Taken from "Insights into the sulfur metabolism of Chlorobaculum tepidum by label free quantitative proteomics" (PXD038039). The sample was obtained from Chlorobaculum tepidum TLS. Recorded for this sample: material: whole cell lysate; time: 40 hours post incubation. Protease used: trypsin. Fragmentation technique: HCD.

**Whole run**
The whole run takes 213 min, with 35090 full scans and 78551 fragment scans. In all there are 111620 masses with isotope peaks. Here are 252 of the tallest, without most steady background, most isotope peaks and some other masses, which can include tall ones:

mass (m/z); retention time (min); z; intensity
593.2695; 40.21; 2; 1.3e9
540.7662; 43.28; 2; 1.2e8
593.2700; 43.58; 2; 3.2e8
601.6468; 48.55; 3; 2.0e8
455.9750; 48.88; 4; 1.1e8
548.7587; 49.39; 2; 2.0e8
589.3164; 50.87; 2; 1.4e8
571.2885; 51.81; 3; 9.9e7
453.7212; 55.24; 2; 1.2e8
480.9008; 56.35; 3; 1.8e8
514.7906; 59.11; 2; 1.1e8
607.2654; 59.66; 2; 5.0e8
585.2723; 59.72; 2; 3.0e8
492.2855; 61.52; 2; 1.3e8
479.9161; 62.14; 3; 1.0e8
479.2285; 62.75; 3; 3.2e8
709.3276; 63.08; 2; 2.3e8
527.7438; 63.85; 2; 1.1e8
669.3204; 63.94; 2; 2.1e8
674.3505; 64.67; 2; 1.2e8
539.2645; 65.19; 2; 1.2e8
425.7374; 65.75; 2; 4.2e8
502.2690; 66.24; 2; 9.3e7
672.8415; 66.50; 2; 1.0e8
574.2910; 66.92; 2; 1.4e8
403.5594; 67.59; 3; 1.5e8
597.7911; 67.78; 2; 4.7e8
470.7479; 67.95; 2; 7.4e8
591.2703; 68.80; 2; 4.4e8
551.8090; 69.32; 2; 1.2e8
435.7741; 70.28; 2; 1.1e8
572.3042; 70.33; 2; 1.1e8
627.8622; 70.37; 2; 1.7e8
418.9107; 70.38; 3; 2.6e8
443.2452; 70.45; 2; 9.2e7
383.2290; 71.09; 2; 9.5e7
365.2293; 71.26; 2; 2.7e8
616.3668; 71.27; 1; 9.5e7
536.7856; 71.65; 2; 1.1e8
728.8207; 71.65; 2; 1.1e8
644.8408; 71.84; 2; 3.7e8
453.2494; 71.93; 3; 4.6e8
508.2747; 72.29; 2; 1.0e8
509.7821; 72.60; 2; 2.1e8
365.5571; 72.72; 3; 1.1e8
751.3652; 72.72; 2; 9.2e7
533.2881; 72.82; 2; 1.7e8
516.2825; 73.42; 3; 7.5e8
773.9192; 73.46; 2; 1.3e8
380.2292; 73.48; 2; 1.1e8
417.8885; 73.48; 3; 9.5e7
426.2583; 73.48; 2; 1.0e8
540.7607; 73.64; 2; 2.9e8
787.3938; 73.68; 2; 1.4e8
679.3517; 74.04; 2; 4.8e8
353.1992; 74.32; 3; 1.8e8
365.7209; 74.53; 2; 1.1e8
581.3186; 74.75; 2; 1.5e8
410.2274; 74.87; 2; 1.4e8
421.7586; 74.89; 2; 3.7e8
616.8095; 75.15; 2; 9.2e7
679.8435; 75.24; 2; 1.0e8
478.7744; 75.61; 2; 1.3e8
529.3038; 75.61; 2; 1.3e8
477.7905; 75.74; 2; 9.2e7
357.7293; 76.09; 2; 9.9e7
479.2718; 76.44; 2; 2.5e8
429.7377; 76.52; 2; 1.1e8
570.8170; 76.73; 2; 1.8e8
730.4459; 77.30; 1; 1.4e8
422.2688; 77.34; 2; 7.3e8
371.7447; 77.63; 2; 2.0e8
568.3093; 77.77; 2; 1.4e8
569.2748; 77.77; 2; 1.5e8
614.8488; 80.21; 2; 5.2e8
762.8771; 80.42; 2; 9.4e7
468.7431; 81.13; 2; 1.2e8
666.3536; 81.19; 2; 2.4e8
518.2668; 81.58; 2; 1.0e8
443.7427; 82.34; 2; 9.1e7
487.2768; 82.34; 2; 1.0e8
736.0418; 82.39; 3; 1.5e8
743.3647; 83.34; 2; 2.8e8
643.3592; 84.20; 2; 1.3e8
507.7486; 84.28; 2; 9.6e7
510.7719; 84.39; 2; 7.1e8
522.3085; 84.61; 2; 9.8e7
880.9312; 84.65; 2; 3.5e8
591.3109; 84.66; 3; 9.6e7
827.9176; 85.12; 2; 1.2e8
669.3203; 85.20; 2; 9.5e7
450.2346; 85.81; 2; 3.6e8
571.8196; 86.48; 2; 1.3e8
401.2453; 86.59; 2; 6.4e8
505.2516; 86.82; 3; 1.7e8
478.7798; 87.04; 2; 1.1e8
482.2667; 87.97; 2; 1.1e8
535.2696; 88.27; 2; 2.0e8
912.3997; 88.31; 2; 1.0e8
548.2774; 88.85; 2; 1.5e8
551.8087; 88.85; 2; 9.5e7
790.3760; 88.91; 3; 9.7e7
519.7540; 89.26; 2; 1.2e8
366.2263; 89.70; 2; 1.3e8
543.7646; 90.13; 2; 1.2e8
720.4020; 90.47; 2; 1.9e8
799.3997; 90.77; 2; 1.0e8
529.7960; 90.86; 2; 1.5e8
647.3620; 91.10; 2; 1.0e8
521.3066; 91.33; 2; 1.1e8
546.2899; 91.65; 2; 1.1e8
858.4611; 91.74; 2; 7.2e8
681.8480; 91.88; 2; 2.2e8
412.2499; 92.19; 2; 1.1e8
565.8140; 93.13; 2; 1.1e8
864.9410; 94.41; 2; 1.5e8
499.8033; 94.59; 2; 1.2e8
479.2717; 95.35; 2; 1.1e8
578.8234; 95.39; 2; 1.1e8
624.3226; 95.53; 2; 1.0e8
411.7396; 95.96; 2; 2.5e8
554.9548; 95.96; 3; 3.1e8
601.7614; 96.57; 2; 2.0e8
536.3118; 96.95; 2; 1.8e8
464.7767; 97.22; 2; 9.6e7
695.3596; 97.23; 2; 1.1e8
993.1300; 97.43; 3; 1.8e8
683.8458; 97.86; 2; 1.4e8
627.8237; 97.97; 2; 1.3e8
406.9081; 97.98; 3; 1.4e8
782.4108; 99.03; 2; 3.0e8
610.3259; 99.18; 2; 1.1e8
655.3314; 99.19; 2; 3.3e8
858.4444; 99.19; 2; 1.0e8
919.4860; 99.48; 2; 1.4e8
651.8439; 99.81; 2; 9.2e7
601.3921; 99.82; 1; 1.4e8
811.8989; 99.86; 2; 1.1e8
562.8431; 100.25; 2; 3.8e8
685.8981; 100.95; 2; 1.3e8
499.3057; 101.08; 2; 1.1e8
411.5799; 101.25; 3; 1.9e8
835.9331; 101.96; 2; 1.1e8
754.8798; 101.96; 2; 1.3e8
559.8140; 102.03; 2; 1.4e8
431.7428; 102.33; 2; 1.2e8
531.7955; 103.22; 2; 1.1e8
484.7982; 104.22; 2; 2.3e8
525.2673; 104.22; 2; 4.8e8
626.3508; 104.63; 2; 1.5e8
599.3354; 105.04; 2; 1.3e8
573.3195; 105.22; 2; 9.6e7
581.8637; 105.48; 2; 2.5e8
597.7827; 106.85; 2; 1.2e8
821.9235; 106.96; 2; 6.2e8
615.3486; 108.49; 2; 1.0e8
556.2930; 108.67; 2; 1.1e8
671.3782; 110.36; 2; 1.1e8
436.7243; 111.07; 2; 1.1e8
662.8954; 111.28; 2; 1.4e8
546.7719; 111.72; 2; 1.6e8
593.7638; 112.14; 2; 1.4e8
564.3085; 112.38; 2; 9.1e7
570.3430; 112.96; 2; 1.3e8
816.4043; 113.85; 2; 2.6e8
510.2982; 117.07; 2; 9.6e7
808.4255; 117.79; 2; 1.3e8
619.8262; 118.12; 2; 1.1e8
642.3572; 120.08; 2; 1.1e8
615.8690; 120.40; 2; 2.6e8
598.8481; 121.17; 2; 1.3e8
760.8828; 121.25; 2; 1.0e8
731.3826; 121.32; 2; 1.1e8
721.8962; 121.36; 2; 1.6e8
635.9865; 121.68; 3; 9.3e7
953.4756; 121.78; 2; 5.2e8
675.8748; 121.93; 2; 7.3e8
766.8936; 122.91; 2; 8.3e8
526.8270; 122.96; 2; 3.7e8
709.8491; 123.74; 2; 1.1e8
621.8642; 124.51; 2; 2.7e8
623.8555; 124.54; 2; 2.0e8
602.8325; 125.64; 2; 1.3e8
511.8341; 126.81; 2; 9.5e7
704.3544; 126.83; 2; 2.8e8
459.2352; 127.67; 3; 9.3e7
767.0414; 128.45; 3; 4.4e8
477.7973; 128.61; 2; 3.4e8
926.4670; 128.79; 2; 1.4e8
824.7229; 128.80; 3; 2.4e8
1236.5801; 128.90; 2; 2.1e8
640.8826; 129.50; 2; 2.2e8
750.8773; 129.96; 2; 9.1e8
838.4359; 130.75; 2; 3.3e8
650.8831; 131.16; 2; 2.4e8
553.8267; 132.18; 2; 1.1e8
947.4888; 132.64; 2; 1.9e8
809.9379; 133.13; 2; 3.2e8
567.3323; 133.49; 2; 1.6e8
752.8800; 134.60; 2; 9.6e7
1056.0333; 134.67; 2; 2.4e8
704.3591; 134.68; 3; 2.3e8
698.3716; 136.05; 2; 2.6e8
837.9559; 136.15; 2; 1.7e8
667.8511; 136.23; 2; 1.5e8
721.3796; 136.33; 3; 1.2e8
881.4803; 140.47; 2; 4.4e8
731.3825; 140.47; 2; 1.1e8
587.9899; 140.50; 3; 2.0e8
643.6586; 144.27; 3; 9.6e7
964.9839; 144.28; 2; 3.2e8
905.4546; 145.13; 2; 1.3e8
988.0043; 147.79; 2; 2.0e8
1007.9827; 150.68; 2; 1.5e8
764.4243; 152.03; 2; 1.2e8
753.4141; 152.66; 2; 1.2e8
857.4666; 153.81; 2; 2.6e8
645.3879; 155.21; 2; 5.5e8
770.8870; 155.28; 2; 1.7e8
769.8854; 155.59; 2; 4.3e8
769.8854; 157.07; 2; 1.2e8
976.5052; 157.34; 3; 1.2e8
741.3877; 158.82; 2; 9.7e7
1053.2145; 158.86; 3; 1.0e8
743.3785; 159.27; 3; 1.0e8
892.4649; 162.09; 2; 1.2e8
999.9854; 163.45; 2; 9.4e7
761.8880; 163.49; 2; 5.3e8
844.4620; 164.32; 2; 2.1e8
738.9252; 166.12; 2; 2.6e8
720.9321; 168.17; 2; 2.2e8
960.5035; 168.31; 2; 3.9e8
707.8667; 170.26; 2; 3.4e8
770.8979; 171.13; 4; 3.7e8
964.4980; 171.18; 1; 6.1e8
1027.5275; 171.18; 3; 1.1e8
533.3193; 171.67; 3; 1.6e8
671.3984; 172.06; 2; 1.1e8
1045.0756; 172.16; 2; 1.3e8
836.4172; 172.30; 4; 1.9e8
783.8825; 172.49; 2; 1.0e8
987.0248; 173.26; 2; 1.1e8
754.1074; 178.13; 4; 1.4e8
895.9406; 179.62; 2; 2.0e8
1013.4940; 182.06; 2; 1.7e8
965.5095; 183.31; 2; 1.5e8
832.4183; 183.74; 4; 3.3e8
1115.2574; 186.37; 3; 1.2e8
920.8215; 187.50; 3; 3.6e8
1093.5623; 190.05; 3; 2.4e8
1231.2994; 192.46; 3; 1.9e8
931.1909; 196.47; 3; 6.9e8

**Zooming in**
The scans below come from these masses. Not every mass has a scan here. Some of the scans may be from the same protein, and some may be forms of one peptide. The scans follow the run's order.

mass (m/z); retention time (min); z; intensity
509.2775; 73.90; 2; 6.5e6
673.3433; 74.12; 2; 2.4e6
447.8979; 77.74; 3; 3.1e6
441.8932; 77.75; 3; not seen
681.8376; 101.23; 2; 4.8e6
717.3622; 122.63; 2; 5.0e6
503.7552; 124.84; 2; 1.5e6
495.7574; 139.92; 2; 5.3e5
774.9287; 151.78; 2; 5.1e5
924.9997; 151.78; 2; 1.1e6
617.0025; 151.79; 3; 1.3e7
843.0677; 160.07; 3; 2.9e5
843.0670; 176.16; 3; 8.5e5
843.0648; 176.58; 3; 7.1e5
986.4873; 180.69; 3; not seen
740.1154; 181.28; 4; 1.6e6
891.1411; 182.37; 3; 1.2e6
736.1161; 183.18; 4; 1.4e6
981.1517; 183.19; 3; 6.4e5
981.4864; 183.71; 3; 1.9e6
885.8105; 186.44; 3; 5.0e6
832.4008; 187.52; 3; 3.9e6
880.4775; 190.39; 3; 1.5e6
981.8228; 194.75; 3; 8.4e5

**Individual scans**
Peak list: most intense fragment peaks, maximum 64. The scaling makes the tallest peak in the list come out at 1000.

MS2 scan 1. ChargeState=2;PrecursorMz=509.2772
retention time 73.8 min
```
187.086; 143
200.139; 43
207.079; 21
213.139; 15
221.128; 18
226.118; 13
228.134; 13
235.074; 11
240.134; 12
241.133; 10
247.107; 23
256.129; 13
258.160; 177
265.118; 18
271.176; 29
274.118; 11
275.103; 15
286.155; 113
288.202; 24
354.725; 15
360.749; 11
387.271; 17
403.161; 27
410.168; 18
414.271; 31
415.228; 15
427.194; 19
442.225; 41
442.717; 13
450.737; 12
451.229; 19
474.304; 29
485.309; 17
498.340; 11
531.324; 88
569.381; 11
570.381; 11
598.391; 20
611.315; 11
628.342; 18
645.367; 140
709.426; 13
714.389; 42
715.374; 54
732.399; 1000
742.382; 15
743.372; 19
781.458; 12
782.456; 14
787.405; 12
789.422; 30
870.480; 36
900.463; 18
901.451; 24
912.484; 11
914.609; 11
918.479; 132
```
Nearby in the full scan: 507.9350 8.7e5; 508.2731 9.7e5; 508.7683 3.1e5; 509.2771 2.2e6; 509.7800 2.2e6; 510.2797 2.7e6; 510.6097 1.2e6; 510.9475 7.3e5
Annotation: 288.202 = y2 | 387.271 = y3 | 474.304 = y4 | 531.324 = y5 | 645.367 = y6 | 732.399 = y7 | 918.479 = y8 | 286.155 = b2 | 271.176 = y2-NH3 | 628.342 = y6-NH3 | 714.389 = y7-H2O | 715.374 = y7-NH3 | 900.463 = y8-H2O | 901.451 = y8-NH3 | 450.737 = y8-H2O 2+ | 451.229 = y8-NH3 2+ | 258.160 = a2 | 274.118 = internal-WS
Potential peptides: {"VWSNGSVIR": "very high"}

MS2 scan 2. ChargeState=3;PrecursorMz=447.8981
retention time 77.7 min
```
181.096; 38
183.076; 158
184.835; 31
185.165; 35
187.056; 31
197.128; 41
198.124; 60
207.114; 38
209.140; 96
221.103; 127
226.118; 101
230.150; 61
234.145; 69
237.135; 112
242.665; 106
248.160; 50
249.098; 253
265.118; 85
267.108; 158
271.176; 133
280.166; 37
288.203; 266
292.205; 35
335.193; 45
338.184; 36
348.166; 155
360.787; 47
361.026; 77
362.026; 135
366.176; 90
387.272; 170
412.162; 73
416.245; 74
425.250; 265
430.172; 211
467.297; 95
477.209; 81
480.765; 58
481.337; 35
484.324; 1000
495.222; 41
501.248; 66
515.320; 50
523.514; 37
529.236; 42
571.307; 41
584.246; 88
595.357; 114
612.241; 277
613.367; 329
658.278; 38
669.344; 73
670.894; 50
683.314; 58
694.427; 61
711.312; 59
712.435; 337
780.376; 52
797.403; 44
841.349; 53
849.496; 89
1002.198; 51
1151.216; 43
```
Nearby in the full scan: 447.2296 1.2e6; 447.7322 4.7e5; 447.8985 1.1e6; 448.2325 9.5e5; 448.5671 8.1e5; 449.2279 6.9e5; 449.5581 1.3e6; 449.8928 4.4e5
Annotation: 288.203 = y2 | 387.272 = y3 | 484.324 = y4 | 242.665 = y4 2+ | 613.367 = y5 | 712.435 = y6 | 849.496 = y7 | 425.250 = y7 2+ | 571.307 = y9 2+ | 271.176 = y2-NH3 | 467.297 = y4-NH3 | 595.357 = y5-H2O | 694.427 = y6-H2O | 416.245 = y7-H2O 2+ | 480.765 = y8-H2O 2+ | 183.076 = b2-H2O | 612.241 = b5-H2O | 711.312 = b6-H2O | 197.128 = internal-PV | 209.140 = internal-HV-CO | 237.135 = internal-HV | 249.098 = internal-EH-H2O | 267.108 = internal-EH | 348.166 = internal-EHV-H2O | 366.176 = internal-EHV | 412.162 = internal-YEH-H2O | 430.172 = internal-YEH | 495.222 = internal-EHVE
Potential peptides: {"EAYEHVEPVLR": "very high"}

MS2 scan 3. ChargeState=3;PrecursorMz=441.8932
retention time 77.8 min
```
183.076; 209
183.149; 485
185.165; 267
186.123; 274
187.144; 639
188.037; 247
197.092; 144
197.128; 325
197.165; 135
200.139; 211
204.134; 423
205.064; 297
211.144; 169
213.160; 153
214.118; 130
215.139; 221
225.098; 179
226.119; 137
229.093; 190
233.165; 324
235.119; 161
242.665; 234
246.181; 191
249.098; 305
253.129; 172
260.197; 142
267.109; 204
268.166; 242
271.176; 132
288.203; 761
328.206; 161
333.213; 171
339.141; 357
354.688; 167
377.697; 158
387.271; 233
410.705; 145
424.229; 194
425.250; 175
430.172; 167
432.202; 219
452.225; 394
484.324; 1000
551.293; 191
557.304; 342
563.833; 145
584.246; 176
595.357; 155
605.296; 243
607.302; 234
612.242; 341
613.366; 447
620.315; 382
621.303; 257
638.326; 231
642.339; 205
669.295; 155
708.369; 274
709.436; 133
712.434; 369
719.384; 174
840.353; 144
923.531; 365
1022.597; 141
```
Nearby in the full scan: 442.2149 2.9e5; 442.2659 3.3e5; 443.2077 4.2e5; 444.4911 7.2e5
Compared with scan 2, the neutral mass is about 18.01 Da lighter. Shared peaks include that scan's y2, y3, y4, y4 2+, y5, y6 and y7 2+.
Annotation: 288.203 = y2 | 387.271 = y3 | 484.324 = y4 | 242.665 = y4 2+ | 613.366 = y5 | 712.434 = y6 | 425.250 = y7 2+ | 183.076 = b2 | 612.242 = b5 | 840.353 = b7 | 271.176 = y2-NH3 | 595.357 = y5-H2O | 584.246 = a5 | 430.172 = internal-YEH
Potential peptides: {"(pyro)-EAYEHVEPVLR": "moderate"}

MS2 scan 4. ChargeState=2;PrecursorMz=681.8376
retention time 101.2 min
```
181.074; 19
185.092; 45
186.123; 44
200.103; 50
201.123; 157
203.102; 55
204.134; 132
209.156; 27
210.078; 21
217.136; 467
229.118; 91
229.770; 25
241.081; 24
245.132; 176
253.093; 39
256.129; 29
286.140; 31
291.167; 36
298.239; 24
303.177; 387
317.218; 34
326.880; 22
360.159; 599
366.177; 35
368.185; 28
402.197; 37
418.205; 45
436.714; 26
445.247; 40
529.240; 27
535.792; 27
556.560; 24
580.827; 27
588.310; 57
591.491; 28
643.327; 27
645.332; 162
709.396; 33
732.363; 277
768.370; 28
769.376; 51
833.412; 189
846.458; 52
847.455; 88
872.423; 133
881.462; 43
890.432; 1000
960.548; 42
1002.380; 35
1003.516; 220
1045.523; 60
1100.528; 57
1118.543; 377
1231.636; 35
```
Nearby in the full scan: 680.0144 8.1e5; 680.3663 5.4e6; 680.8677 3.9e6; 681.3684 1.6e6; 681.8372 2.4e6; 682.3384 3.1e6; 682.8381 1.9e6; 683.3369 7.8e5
Annotation: 303.177 = y3 | 418.205 = y4 | 588.310 = y6 | 645.332 = y7 | 732.363 = y8 | 833.412 = y9 | 890.432 = y10 | 1003.516 = y11 | 1118.543 = y12 | 1231.636 = y13 | 245.132 = b2 | 360.159 = b3 | 872.423 = y10-H2O | 436.714 = y10-H2O 2+ | 1100.528 = y12-H2O | 217.136 = a2 | 201.123 = internal-LD-CO | 229.118 = internal-LD | 286.140 = internal-DIG
Potential peptides: {"MLDIGTSGGLDGAR": "very high"}

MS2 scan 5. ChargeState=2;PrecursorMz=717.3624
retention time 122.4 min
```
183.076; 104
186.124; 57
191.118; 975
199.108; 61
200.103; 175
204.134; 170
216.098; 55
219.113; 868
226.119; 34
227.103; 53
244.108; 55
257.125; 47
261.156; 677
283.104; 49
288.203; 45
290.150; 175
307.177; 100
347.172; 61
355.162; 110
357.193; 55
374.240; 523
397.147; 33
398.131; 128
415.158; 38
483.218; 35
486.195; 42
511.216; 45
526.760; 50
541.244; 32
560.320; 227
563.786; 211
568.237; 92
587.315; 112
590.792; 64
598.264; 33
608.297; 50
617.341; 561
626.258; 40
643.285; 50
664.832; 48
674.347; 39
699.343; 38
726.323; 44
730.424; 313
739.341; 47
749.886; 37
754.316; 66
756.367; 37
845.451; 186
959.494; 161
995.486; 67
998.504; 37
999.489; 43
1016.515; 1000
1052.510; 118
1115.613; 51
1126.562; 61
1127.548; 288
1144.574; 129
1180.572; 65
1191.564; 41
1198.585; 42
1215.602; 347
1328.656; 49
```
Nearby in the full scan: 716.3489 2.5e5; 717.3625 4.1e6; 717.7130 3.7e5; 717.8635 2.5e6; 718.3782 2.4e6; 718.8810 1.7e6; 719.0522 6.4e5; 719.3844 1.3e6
Annotation: 204.134 = y2 | 261.156 = y3 | 374.240 = y4 | 560.320 = y5 | 617.341 = y6 | 730.424 = y7 | 845.451 = y8 | 959.494 = y9 | 1016.515 = y10 | 1144.574 = y11 | 1215.602 = y12 | 219.113 = b2 | 290.150 = b3 | 186.124 = y2-H2O | 998.504 = y10-H2O | 999.489 = y10-NH3 | 1126.562 = y11-H2O | 1127.548 = y11-NH3 | 563.786 = y11-H2O 2+ | 1198.585 = y12-NH3 | 191.118 = a2 | 200.103 = internal-AQ | 244.108 = internal-GW | 257.125 = internal-AQG | 347.172 = internal-FAQ | 357.193 = internal-LGW | 415.158 = internal-QGND
Potential peptides: {"AFAQGNDLGWLGGK": "very high"}

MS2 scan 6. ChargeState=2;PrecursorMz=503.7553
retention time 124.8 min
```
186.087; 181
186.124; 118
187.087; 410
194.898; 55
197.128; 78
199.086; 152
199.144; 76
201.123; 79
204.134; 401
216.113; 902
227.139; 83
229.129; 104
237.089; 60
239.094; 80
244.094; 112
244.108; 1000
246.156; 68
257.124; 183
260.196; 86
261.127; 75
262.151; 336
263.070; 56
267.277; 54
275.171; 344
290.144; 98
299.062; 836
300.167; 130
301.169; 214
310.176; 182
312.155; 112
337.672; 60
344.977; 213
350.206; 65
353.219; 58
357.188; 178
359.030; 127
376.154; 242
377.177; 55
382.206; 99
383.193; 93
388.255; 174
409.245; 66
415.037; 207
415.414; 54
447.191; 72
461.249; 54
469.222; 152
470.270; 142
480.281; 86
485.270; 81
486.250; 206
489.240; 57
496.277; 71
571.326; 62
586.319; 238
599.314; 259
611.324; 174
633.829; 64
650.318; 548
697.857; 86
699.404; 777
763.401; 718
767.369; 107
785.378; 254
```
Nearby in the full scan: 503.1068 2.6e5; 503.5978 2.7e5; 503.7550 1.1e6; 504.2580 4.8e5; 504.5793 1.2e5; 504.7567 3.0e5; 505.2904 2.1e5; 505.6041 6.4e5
Annotation: 204.134 = y2 | 275.171 = y3 | 388.255 = y4 | 650.318 = y6 | 763.401 = y7 | 382.206 = y7 2+ | 244.108 = b2 | 357.188 = b3 | 186.124 = y2-H2O | 485.270 = y5-H2O | 586.319 = y6-CH4SO | 699.404 = y7-CH4SO | 350.206 = y7-CH4SO 2+ | 216.113 = a2 | 376.154 = internal-LM(ox)D | 447.191 = internal-M(ox)DLA | 489.240 = internal-LM(ox)DL
Potential peptides: {"GWLM(ox)DLAGK": "very high"}

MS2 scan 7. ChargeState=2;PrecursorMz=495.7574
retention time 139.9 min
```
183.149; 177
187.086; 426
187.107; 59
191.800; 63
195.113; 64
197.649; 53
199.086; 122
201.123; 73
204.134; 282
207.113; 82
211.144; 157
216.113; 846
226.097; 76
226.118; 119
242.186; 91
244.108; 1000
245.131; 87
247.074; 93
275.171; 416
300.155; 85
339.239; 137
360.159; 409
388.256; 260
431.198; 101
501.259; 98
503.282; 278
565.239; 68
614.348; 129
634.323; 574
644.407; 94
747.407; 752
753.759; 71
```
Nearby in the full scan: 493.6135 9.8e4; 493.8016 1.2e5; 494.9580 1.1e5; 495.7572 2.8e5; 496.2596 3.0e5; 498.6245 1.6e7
Compared with scan 6, this peptide measures about 16.00 Da lighter. The peaks in common include that scan's b2, y2, y3 and y4. Shifted by that mass: scan 6's y6 to 634.323, y7 to 747.407.
Annotation: 204.134 = y2 | 275.171 = y3 | 388.256 = y4 | 503.282 = y5 | 634.323 = y6 | 747.407 = y7 | 244.108 = b2 | 187.107 = y2-NH3 | 226.097 = b2-H2O | 216.113 = a2 | 245.131 = internal-LM | 247.074 = internal-MD | 300.155 = internal-DLA | 360.159 = internal-LMD | 431.198 = internal-MDLA
Potential peptides: {"GWLMDLAGK": "very high"}

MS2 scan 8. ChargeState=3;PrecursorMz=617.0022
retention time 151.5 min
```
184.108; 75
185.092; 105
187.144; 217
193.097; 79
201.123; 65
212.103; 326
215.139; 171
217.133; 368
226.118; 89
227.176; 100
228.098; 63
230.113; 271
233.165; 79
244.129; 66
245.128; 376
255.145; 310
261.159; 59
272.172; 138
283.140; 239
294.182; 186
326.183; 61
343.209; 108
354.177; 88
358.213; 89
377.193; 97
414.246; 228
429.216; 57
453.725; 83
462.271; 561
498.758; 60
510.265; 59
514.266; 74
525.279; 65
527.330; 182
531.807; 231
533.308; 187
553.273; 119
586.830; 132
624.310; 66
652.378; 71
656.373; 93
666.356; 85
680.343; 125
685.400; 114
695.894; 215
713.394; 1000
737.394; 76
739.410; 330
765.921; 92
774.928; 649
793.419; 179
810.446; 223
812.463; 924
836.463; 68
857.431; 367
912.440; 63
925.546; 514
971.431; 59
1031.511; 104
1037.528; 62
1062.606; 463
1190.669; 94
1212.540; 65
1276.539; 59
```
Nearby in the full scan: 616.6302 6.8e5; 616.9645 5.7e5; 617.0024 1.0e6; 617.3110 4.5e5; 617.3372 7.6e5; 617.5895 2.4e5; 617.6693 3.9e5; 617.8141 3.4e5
Annotation: 272.172 = y2 | 343.209 = y3 | 414.246 = y4 | 527.330 = y5 | 656.373 = y6 | 713.394 = y7 | 812.463 = y8 | 925.546 = y9 | 1062.606 = y10 | 531.807 = y10 2+ | 1190.669 = y11 | 652.378 = y12 2+ | 695.894 = y13 2+ | 739.410 = y14 2+ | 774.928 = y15 2+ | 810.446 = y16 2+ | 230.113 = b3 | 1037.528 = b11 | 255.145 = y2-NH3 | 326.183 = y3-NH3 | 586.830 = y11-H2O 2+ | 765.921 = y15-H2O 2+ | 212.103 = b3-H2O | 283.140 = b4-H2O | 354.177 = b5-H2O | 453.725 = b10-H2O 2+ | 510.265 = b11-H2O 2+ | 201.123 = internal-SL | 226.118 = internal-ATA-H2O | 244.129 = internal-ATA
Potential peptides: {"GATAASSLQHLVGELAAPR": "very high"}

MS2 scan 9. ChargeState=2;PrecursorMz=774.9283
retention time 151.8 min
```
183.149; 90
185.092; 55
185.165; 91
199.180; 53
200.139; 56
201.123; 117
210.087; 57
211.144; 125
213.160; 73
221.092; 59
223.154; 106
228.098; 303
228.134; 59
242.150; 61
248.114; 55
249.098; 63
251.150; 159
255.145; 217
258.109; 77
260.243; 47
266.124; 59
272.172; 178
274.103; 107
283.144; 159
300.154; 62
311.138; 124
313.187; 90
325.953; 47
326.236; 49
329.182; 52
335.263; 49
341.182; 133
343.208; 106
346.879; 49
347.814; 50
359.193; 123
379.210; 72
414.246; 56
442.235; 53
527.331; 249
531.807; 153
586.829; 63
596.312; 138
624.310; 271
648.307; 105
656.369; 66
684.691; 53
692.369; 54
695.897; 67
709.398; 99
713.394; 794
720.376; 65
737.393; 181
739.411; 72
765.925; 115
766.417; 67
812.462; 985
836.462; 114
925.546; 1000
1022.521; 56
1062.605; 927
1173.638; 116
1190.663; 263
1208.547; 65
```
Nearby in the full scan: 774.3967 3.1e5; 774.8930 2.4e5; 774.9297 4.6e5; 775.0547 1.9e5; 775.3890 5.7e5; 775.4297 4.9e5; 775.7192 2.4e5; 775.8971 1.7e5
Relative to scan 8, the neutral mass is about 300.14 Da lighter. The two peak together, so the shorter may have broken off the longer in the ion source. Recurring here: that scan's y7, y8, y9, y10, y10 2+, y11, y13 2+ and y14 2+. Shifted by that mass: that scan's b11 to 737.393 (b7 here).
Annotation: 272.172 = y2 | 343.208 = y3 | 414.246 = y4 | 527.331 = y5 | 656.369 = y6 | 713.394 = y7 | 812.462 = y8 | 925.546 = y9 | 1062.605 = y10 | 531.807 = y10 2+ | 1190.663 = y11 | 695.897 = y13 2+ | 739.411 = y14 2+ | 359.193 = b4 | 624.310 = b6 | 737.393 = b7 | 836.462 = b8 | 1022.521 = b10 | 255.145 = y2-NH3 | 1173.638 = y11-NH3 | 586.829 = y11-H2O 2+ | 228.098 = b3-H2O | 341.182 = b4-H2O | 596.312 = a6 | 709.398 = a7 | 765.925 = precursor-H2O 2+ | 766.417 = precursor-NH3 2+ | 185.165 = internal-LV-CO | 201.123 = internal-SL | 213.160 = internal-LV | 223.154 = internal-HL-CO | 242.150 = internal-LQ | 251.150 = internal-HL | 266.124 = internal-QH | 300.154 = internal-GEL | 329.182 = internal-SLQ | 379.210 = internal-LQH
Potential peptides: {"ASSLQHLVGELAAPR": "very high"}

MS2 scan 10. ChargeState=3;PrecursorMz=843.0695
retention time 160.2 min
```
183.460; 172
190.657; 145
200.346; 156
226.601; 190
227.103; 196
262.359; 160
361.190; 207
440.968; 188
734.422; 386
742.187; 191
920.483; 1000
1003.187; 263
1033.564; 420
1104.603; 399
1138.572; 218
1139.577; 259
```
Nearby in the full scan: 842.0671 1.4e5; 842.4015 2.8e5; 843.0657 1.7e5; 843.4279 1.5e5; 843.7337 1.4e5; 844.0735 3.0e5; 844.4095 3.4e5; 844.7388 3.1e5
Annotation: 734.422 = y6 | 920.483 = y8 | 1033.564 = y9 | 1104.603 = y10
Potential peptides: {"M(ox)VHNGIEYGM(ox)MQAIGEGFELLR": "very low", "MVHNGIEYGM(ox)M(ox)QAIGEGFELLR": "very low", "M(ox)VHNGIEYGMM(ox)QAIGEGFELLR": "very low"}
Positional isomers that this scan does not fully resolve.

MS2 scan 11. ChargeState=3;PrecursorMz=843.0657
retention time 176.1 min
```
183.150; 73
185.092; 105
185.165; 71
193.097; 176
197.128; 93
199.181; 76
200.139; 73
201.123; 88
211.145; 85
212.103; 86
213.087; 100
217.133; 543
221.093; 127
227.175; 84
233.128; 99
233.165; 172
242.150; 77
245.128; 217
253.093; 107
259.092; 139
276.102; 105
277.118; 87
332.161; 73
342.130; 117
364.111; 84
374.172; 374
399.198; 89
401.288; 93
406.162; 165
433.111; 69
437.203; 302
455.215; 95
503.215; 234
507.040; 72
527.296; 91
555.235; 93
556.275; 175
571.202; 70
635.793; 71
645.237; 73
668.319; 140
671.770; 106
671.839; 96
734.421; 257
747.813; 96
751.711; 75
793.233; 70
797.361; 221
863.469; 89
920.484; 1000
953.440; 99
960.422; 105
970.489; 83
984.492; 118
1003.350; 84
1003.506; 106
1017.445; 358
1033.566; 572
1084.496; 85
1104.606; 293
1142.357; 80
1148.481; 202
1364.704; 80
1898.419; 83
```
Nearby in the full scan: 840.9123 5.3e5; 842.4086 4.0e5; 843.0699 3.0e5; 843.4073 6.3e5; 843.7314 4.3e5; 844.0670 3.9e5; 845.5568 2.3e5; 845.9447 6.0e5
Annotation: 401.288 = y3 | 734.421 = y6 | 863.469 = y7 | 920.484 = y8 | 1033.566 = y9 | 1104.606 = y10 | 555.235 = b5 | 668.319 = b6 | 797.361 = b7 | 960.422 = b8 | 1017.445 = b9 | 1148.481 = b10 | 747.813 = b13 2+ | 1084.496 = b10-CH4SO | 242.150 = internal-AIG
Potential peptides: {"M(ox)VHNGIEYGMM(ox)QAIGEGFELLR": "high"}

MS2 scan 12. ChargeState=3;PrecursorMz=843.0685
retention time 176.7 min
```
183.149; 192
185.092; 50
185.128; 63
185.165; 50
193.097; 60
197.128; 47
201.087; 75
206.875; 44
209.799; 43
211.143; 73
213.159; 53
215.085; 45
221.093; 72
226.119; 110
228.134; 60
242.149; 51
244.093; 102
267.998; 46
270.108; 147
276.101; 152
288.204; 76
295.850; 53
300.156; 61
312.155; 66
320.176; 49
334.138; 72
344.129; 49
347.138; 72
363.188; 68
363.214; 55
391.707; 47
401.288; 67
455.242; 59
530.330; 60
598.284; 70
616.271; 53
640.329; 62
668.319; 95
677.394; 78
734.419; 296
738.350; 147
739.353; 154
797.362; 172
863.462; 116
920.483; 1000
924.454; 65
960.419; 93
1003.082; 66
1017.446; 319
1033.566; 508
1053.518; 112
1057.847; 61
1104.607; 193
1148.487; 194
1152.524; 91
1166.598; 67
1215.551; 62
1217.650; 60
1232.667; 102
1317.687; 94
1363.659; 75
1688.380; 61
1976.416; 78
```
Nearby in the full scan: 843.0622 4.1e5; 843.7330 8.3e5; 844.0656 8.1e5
The same precursor as scan 11. Recurring here: scan 11's b9, b10, y3, y6, y7, y8, y9 and y10.
Annotation: 288.204 = y2 | 401.288 = y3 | 530.330 = y4 | 677.394 = y5 | 734.419 = y6 | 863.462 = y7 | 920.483 = y8 | 1033.566 = y9 | 1104.607 = y10 | 1232.667 = y11 | 668.319 = b6 | 797.362 = b7 | 960.419 = b8 | 1017.446 = b9 | 1148.487 = b10 | 185.128 = internal-AI | 193.097 = internal-YG-CO | 221.093 = internal-YG | 242.149 = internal-AIG | 244.093 = internal-GEG | 276.101 = internal-M(ox)Q | 300.156 = internal-GIE | 334.138 = internal-EGF | 347.138 = internal-M(ox)QA
Potential peptides: {"M(ox)VHNGIEYGMM(ox)QAIGEGFELLR": "high"}

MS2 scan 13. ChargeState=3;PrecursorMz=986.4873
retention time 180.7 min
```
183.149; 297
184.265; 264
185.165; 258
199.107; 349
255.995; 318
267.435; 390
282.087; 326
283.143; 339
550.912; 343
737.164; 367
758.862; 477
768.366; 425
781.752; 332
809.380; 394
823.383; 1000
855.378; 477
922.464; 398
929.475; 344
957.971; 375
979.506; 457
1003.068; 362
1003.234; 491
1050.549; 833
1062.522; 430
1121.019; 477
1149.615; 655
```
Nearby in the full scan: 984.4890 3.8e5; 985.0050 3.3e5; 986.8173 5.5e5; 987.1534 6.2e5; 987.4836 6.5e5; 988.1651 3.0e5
Annotation: 979.506 = y9 | 1050.549 = y10 | 1149.615 = y11 | 855.378 = b15 2+ | 1121.019 = b20 2+
Potential peptides: {"M(ox)GSNM(ox)VEHLLELGHEVVAFDLSAEAVK": "low"}

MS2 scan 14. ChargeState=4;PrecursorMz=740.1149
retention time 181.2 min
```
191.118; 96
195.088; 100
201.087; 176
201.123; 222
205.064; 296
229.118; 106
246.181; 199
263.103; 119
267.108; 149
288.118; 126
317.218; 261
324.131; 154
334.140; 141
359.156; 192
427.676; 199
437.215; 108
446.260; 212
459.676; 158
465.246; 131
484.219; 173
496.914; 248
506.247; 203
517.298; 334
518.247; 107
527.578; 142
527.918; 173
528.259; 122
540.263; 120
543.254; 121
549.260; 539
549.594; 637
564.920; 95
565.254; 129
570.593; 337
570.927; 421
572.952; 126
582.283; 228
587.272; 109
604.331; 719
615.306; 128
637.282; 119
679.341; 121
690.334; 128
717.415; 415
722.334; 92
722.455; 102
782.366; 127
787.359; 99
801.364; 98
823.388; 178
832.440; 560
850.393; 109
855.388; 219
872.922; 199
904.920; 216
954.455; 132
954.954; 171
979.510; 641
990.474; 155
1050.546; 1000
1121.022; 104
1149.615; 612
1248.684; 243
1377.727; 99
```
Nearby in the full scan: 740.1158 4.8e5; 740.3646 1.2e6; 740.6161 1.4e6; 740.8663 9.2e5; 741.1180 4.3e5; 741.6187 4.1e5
Annotation: 246.181 = y2 | 317.218 = y3 | 446.260 = y4 | 517.298 = y5 | 604.331 = y6 | 717.415 = y7 | 832.440 = y8 | 979.510 = y9 | 1050.546 = y10 | 1149.615 = y11 | 1248.684 = y12 | 1377.727 = y13 | 205.064 = b2 | 459.676 = b8 2+ | 637.282 = b11 2+ | 722.334 = b13 2+ | 527.578 = b14 3+ | 855.388 = b15 2+ | 570.593 = b15 3+ | 904.920 = b16 2+ | 954.455 = b17 2+ | 1121.022 = b20 2+ | 195.088 = internal-GH | 201.087 = internal-AE | 201.123 = internal-LS | 229.118 = internal-VE | 263.103 = internal-FD | 267.108 = internal-EH | 288.118 = internal-SAE | 324.131 = internal-GHE | 334.140 = internal-AFD | 359.156 = internal-SAEA | 437.215 = internal-ELGH | 465.246 = internal-HEVV | 570.927 = b15 3+ M+1 | 954.954 = b17 2+ M+1
Potential peptides: {"M(ox)GSNM(ox)VEHLLELGHEVVAFDLSAEAVK": "very high"}

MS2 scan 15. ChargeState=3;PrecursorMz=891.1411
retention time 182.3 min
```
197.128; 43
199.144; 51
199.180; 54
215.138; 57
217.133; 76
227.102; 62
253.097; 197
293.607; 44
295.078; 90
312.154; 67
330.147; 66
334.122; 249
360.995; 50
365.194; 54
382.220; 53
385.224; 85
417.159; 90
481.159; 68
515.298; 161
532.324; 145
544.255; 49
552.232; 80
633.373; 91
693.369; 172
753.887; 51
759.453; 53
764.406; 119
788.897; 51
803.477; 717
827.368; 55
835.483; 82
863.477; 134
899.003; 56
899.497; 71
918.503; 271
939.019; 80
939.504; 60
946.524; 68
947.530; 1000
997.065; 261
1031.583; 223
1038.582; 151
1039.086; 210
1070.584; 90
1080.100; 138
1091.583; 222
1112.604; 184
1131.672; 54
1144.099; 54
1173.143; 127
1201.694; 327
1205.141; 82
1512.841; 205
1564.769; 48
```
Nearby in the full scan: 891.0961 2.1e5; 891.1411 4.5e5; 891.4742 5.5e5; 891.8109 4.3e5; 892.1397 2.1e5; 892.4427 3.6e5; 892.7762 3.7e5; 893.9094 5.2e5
Annotation: 532.324 = y4 | 633.373 = y5 | 803.477 = y7 | 918.503 = y8 | 1031.583 = y9 | 1201.694 = y11 | 1512.841 = y14 | 863.477 = y16 2+ | 899.003 = y17 2+ | 947.530 = y18 2+ | 997.065 = y19 2+ | 1070.584 = y20 2+ | 1144.099 = y21 2+ | 199.144 = b2 | 385.224 = b3 | 515.298 = y4-NH3 | 939.019 = y18-NH3 2+ | 1038.582 = y20-CH4SO 2+ | 197.128 = internal-VP | 215.138 = internal-LT | 295.078 = internal-M(ox)M(ox) | 312.154 = internal-PVD | 334.122 = internal-WM(ox) | 382.220 = internal-PAGR | 481.159 = internal-WM(ox)M(ox) | 899.497 = y17 2+ M+1 | 1039.086 = y20-CH4SO 2+ M+1
Potential peptides: {"VVWM(ox)M(ox)VPAGRPVDAVIDGLTPFLR": "very high"}

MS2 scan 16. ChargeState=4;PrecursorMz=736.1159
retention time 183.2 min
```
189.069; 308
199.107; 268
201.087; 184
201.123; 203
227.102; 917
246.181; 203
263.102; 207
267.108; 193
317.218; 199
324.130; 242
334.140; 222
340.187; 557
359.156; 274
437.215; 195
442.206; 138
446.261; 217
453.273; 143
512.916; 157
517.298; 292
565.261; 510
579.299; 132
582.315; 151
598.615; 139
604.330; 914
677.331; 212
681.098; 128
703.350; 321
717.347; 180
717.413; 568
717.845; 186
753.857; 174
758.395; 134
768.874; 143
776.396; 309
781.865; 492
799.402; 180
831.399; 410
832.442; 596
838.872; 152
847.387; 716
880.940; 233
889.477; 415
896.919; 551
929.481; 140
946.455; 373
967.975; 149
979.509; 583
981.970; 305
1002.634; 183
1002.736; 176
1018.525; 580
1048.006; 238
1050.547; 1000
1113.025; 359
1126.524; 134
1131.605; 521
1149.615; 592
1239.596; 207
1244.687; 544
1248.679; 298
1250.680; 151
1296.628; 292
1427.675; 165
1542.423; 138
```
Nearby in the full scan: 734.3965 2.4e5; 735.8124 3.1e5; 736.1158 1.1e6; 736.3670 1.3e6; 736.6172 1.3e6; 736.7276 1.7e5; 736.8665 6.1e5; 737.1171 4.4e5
Compared with scan 14, the neutral mass is about 16.00 Da lighter. The peaks in common include scan 14's y5, y6, y7, y8, y9, y10, y11 and y12. Moved by the same mass, divided by the ion's charge: scan 14's b2 to 189.069, b15 2+ to 847.387, b15 3+ to 565.261, b16 2+ to 896.919, b17 2+ to 946.455.
Annotation: 246.181 = y2 | 317.218 = y3 | 446.261 = y4 | 517.298 = y5 | 604.330 = y6 | 717.413 = y7 | 832.442 = y8 | 979.509 = y9 | 1050.547 = y10 | 1149.615 = y11 | 1248.679 = y12 | 189.069 = b2 | 1427.675 = b13 | 847.387 = b15 2+ | 565.261 = b15 3+ | 896.919 = b16 2+ | 946.455 = b17 2+ | 981.970 = b18 2+ | 1113.025 = b20 2+ | 1131.605 = y11-H2O | 838.872 = b15-NH3 2+ | 1239.596 = b23-H2O 2+ | 201.087 = internal-AE | 201.123 = internal-LS | 263.102 = internal-FD | 267.108 = internal-EH | 324.130 = internal-GHE | 334.140 = internal-AFD | 359.156 = internal-SAEA | 437.215 = internal-ELGH
Potential peptides: {"MGSNM(ox)VEHLLELGHEVVAFDLSAEAVK": "high", "M(ox)GSNMVEHLLELGHEVVAFDLSAEAVK": "very low"}
Positional isomers that this scan does not fully resolve.

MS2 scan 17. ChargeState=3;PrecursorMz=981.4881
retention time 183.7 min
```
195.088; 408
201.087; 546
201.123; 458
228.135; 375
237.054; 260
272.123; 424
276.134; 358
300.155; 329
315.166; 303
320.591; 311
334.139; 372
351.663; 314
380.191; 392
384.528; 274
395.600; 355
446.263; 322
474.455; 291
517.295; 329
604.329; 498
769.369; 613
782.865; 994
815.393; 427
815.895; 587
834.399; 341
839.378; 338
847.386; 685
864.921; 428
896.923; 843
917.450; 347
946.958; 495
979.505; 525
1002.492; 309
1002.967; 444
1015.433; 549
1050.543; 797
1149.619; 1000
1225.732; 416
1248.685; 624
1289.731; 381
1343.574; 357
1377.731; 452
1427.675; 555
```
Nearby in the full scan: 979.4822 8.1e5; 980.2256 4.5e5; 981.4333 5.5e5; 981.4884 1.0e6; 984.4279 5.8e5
Annotation: 446.263 = y4 | 517.295 = y5 | 604.329 = y6 | 979.505 = y9 | 1050.543 = y10 | 1149.619 = y11 | 1248.685 = y12 | 1377.731 = y13 | 1015.433 = b9 | 1427.675 = b13 | 782.865 = b14 2+ | 847.386 = b15 2+ | 896.923 = b16 2+ | 195.088 = internal-GH | 201.087 = internal-AE | 201.123 = internal-LS | 272.123 = internal-AEA | 300.155 = internal-ELG | 334.139 = internal-AFD | 380.191 = internal-EHL
Potential peptides: {"MGSNM(ox)VEHLLELGHEVVAFDLSAEAVK picked at isotope +1": "low", "M(ox)GSNMVEHLLELGHEVVAFDLSAEAVK picked at isotope +1": "low"}
Positional isomers that this scan does not fully resolve.

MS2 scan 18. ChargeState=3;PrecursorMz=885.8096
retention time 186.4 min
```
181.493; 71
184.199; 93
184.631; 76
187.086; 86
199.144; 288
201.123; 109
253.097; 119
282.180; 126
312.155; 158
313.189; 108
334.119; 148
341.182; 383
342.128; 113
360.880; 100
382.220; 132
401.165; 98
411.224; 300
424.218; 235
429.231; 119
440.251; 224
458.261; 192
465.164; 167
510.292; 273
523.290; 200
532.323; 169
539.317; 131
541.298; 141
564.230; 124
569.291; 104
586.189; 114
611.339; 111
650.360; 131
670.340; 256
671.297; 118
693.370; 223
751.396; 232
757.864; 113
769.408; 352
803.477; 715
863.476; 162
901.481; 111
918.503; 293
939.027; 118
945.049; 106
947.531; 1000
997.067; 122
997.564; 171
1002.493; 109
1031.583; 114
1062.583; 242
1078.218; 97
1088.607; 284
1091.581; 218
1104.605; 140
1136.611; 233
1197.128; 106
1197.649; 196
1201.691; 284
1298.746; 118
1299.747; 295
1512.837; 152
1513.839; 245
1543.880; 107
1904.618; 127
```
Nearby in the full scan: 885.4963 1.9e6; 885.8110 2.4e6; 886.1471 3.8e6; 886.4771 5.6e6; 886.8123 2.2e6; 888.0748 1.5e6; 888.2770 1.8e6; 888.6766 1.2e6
Relative to scan 15, the neutral mass is about 15.99 Da lighter. The peaks in common include scan 15's y4, y7, y8, y9, y11, y14, y18 2+ and y19 2+. Shifted by that mass, divided by the ion's charge: scan 15's y20 2+ to 1062.583.
Annotation: 532.323 = y4 | 803.477 = y7 | 918.503 = y8 | 1031.583 = y9 | 1201.691 = y11 | 1512.837 = y14 | 947.531 = y18 2+ | 997.067 = y19 2+ | 1062.583 = y20 2+ | 199.144 = b2 | 901.481 = y8-NH3 | 312.155 = internal-PVD | 382.220 = internal-PAGR | 465.164 = internal-WM(ox)M | 564.230 = internal-VWM(ox)M | 997.564 = y19 2+ M+1 | 1513.839 = y14 M+1
Potential peptides: {"VVWM(ox)MVPAGRPVDAVIDGLTPFLR": "high"}

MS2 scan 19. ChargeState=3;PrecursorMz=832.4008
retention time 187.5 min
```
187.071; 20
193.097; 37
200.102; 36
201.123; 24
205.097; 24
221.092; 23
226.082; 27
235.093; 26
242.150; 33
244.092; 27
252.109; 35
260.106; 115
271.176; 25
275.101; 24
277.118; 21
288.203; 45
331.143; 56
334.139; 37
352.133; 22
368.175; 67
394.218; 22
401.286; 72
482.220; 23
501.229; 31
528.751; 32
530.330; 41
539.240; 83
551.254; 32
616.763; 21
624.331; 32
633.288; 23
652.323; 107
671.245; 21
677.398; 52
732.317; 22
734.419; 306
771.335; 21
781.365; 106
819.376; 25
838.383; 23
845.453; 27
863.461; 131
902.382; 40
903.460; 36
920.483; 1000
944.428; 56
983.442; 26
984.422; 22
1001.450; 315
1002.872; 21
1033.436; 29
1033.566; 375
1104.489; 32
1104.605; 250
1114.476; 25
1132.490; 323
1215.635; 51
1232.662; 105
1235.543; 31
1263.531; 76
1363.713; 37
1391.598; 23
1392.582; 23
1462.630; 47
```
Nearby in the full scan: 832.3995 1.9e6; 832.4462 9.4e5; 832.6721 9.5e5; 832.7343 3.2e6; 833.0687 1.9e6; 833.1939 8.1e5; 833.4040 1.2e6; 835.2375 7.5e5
Against scan 11, this peptide measures about 31.99 Da lighter. Shared peaks include scan 11's y3, y6, y7, y8, y9 and y10.
Annotation: 288.203 = y2 | 401.286 = y3 | 530.330 = y4 | 677.398 = y5 | 734.419 = y6 | 863.461 = y7 | 920.483 = y8 | 1033.566 = y9 | 1104.605 = y10 | 1232.662 = y11 | 1363.713 = y12 | 368.175 = b3 | 482.220 = b4 | 539.240 = b5 | 652.323 = b6 | 781.365 = b7 | 944.428 = b8 | 1001.450 = b9 | 501.229 = b9 2+ | 1132.490 = b10 | 1263.531 = b11 | 1391.598 = b12 | 1462.630 = b13 | 983.442 = b18 2+ | 1104.489 = b20 2+ | 271.176 = y2-NH3 | 845.453 = y7-H2O | 903.460 = y8-NH3 | 1215.635 = y11-NH3 | 984.422 = b9-NH3 | 1114.476 = b10-H2O | 624.331 = a6 | 1235.543 = a11 | 187.071 = internal-GE | 193.097 = internal-YG-CO | 200.102 = internal-QA | 205.097 = internal-GF | 221.092 = internal-YG | 226.082 = internal-GEG-H2O | 242.150 = internal-AIG | 244.092 = internal-GEG | 252.109 = internal-HN | 260.106 = internal-MQ | 277.118 = internal-FE | 331.143 = internal-MQA | 334.139 = internal-EGF | 352.133 = internal-YGM
Potential peptides: {"MVHNGIEYGMMQAIGEGFELLR": "very high"}

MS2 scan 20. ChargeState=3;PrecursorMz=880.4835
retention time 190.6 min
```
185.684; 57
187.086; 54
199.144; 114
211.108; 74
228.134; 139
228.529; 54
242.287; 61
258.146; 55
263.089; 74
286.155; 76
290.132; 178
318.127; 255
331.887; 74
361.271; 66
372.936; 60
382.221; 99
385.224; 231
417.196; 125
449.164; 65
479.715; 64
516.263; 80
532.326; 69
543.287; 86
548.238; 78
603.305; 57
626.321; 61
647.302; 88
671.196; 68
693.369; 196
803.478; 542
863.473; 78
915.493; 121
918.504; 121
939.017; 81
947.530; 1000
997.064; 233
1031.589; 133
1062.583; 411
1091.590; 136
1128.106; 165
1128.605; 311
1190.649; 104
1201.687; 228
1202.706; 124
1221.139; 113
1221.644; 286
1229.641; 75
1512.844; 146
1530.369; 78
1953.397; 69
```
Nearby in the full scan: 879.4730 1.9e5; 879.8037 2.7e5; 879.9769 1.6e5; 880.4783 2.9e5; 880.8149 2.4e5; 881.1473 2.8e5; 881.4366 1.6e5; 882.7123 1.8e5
Compared with scan 18, the neutral mass is about 15.98 Da lighter. Shared peaks include scan 18's y7, y8, y9, y11, y14, y18 2+, y19 2+ and y20 2+.
Annotation: 532.326 = y4 | 803.478 = y7 | 918.504 = y8 | 1031.589 = y9 | 1201.687 = y11 | 1512.844 = y14 | 947.530 = y18 2+ | 997.064 = y19 2+ | 1062.583 = y20 2+ | 1128.106 = y21 2+ | 1221.139 = y22 2+ | 199.144 = b2 | 385.224 = b3 | 516.263 = b4 | 647.302 = b5 | 939.017 = y18-NH3 2+ | 263.089 = internal-MM | 286.155 = internal-VW | 290.132 = internal-WM-CO | 318.127 = internal-WM | 382.221 = internal-PAGR | 417.196 = internal-VWM | 449.164 = internal-WMM | 548.238 = internal-VWMM | 1128.605 = y21 2+ M+1 | 1221.644 = y22 2+ M+1
Potential peptides: {"VVWMMVPAGRPVDAVIDGLTPFLR": "high"}

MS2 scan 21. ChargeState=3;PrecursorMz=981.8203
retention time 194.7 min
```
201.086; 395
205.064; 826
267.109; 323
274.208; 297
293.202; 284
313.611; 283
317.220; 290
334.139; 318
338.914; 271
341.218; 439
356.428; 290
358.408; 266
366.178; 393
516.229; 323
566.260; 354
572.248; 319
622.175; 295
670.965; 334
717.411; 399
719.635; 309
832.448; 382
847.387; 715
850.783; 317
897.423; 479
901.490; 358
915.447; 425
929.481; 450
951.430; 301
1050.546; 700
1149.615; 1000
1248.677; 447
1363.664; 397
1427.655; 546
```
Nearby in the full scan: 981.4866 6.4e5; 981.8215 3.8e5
Annotation: 317.220 = y3 | 717.411 = y7 | 832.448 = y8 | 1050.546 = y10 | 1149.615 = y11 | 1248.677 = y12 | 205.064 = b2 | 1427.655 = b13 | 847.387 = b15 2+ | 572.248 = b6-CH4SO | 951.430 = b9-CH4SO | 1363.664 = b13-CH4SO | 334.139 = internal-AFD | 366.178 = internal-VEH
Potential peptides: {"M(ox)GSNMVEHLLELGHEVVAFDLSAEAVK picked at isotope +2": "moderate", "MGSNM(ox)VEHLLELGHEVVAFDLSAEAVK picked at isotope +2": "very low"}
Positional isomers that this scan does not fully resolve.

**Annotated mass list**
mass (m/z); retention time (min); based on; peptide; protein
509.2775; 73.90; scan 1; VWSNGSVIR; 6-phosphogluconate dehydrogenase, decarboxylating, putative (Q8KBB5)
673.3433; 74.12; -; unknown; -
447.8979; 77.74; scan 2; EAYEHVEPVLR; 6-phosphogluconate dehydrogenase, decarboxylating, putative (Q8KBB5)
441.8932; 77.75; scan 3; (pyro)-EAYEHVEPVLR (uncertain); 6-phosphogluconate dehydrogenase, decarboxylating, putative (Q8KBB5), if the peptide is right
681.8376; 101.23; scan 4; MLDIGTSGGLDGAR; 6-phosphogluconate dehydrogenase, decarboxylating, putative (Q8KBB5)
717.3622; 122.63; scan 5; AFAQGNDLGWLGGK; 6-phosphogluconate dehydrogenase, decarboxylating, putative (Q8KBB5)
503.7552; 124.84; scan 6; GWLM(ox)DLAGK; 6-phosphogluconate dehydrogenase, decarboxylating, putative (Q8KBB5)
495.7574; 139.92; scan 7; GWLMDLAGK; 6-phosphogluconate dehydrogenase, decarboxylating, putative (Q8KBB5)
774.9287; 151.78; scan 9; ASSLQHLVGELAAPR; 6-phosphogluconate dehydrogenase, decarboxylating, putative (Q8KBB5)
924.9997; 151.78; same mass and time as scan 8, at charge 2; GATAASSLQHLVGELAAPR; 6-phosphogluconate dehydrogenase, decarboxylating, putative (Q8KBB5)
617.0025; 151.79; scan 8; GATAASSLQHLVGELAAPR; 6-phosphogluconate dehydrogenase, decarboxylating, putative (Q8KBB5)
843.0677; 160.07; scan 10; M(ox)VHNGIEYGM(ox)MQAIGEGFELLR (only a guess); 6-phosphogluconate dehydrogenase, decarboxylating, putative (Q8KBB5), if the peptide is right
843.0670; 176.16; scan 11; M(ox)VHNGIEYGMM(ox)QAIGEGFELLR; 6-phosphogluconate dehydrogenase, decarboxylating, putative (Q8KBB5)
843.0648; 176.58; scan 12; M(ox)VHNGIEYGMM(ox)QAIGEGFELLR; 6-phosphogluconate dehydrogenase, decarboxylating, putative (Q8KBB5)
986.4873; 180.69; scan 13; M(ox)GSNM(ox)VEHLLELGHEVVAFDLSAEAVK (uncertain); 6-phosphogluconate dehydrogenase, decarboxylating, putative (Q8KBB5), if the peptide is right
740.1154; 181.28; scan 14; M(ox)GSNM(ox)VEHLLELGHEVVAFDLSAEAVK; 6-phosphogluconate dehydrogenase, decarboxylating, putative (Q8KBB5)
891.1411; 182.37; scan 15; VVWM(ox)M(ox)VPAGRPVDAVIDGLTPFLR; 6-phosphogluconate dehydrogenase, decarboxylating, putative (Q8KBB5)
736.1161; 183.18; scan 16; MGSNM(ox)VEHLLELGHEVVAFDLSAEAVK (site uncertain); 6-phosphogluconate dehydrogenase, decarboxylating, putative (Q8KBB5)
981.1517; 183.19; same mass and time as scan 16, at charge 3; MGSNM(ox)VEHLLELGHEVVAFDLSAEAVK (site uncertain); 6-phosphogluconate dehydrogenase, decarboxylating, putative (Q8KBB5)
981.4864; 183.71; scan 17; MGSNM(ox)VEHLLELGHEVVAFDLSAEAVK picked at isotope +1 (site uncertain); 6-phosphogluconate dehydrogenase, decarboxylating, putative (Q8KBB5)
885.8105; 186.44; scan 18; VVWM(ox)MVPAGRPVDAVIDGLTPFLR; 6-phosphogluconate dehydrogenase, decarboxylating, putative (Q8KBB5)
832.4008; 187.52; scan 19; MVHNGIEYGMMQAIGEGFELLR; 6-phosphogluconate dehydrogenase, decarboxylating, putative (Q8KBB5)
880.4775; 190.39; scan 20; VVWMMVPAGRPVDAVIDGLTPFLR; 6-phosphogluconate dehydrogenase, decarboxylating, putative (Q8KBB5)
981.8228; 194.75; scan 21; M(ox)GSNMVEHLLELGHEVVAFDLSAEAVK picked at isotope +2 (site uncertain); 6-phosphogluconate dehydrogenase, decarboxylating, putative (Q8KBB5)

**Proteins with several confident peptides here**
- Scans 1, 2, 4, 5, 6, 7, 8, 9, 11, 12, 14, 15, 16, 17, 18, 19, 20 and 21: 10 peptides of 6-phosphogluconate dehydrogenase, decarboxylating, putative (CT1874, Q8KBB5). These scans cover residues 1-27, 33-75, 105-118, 130-140, 162-183 and 197-228 of its 295 residues. Scans 3, 10 and 13 may belong here too.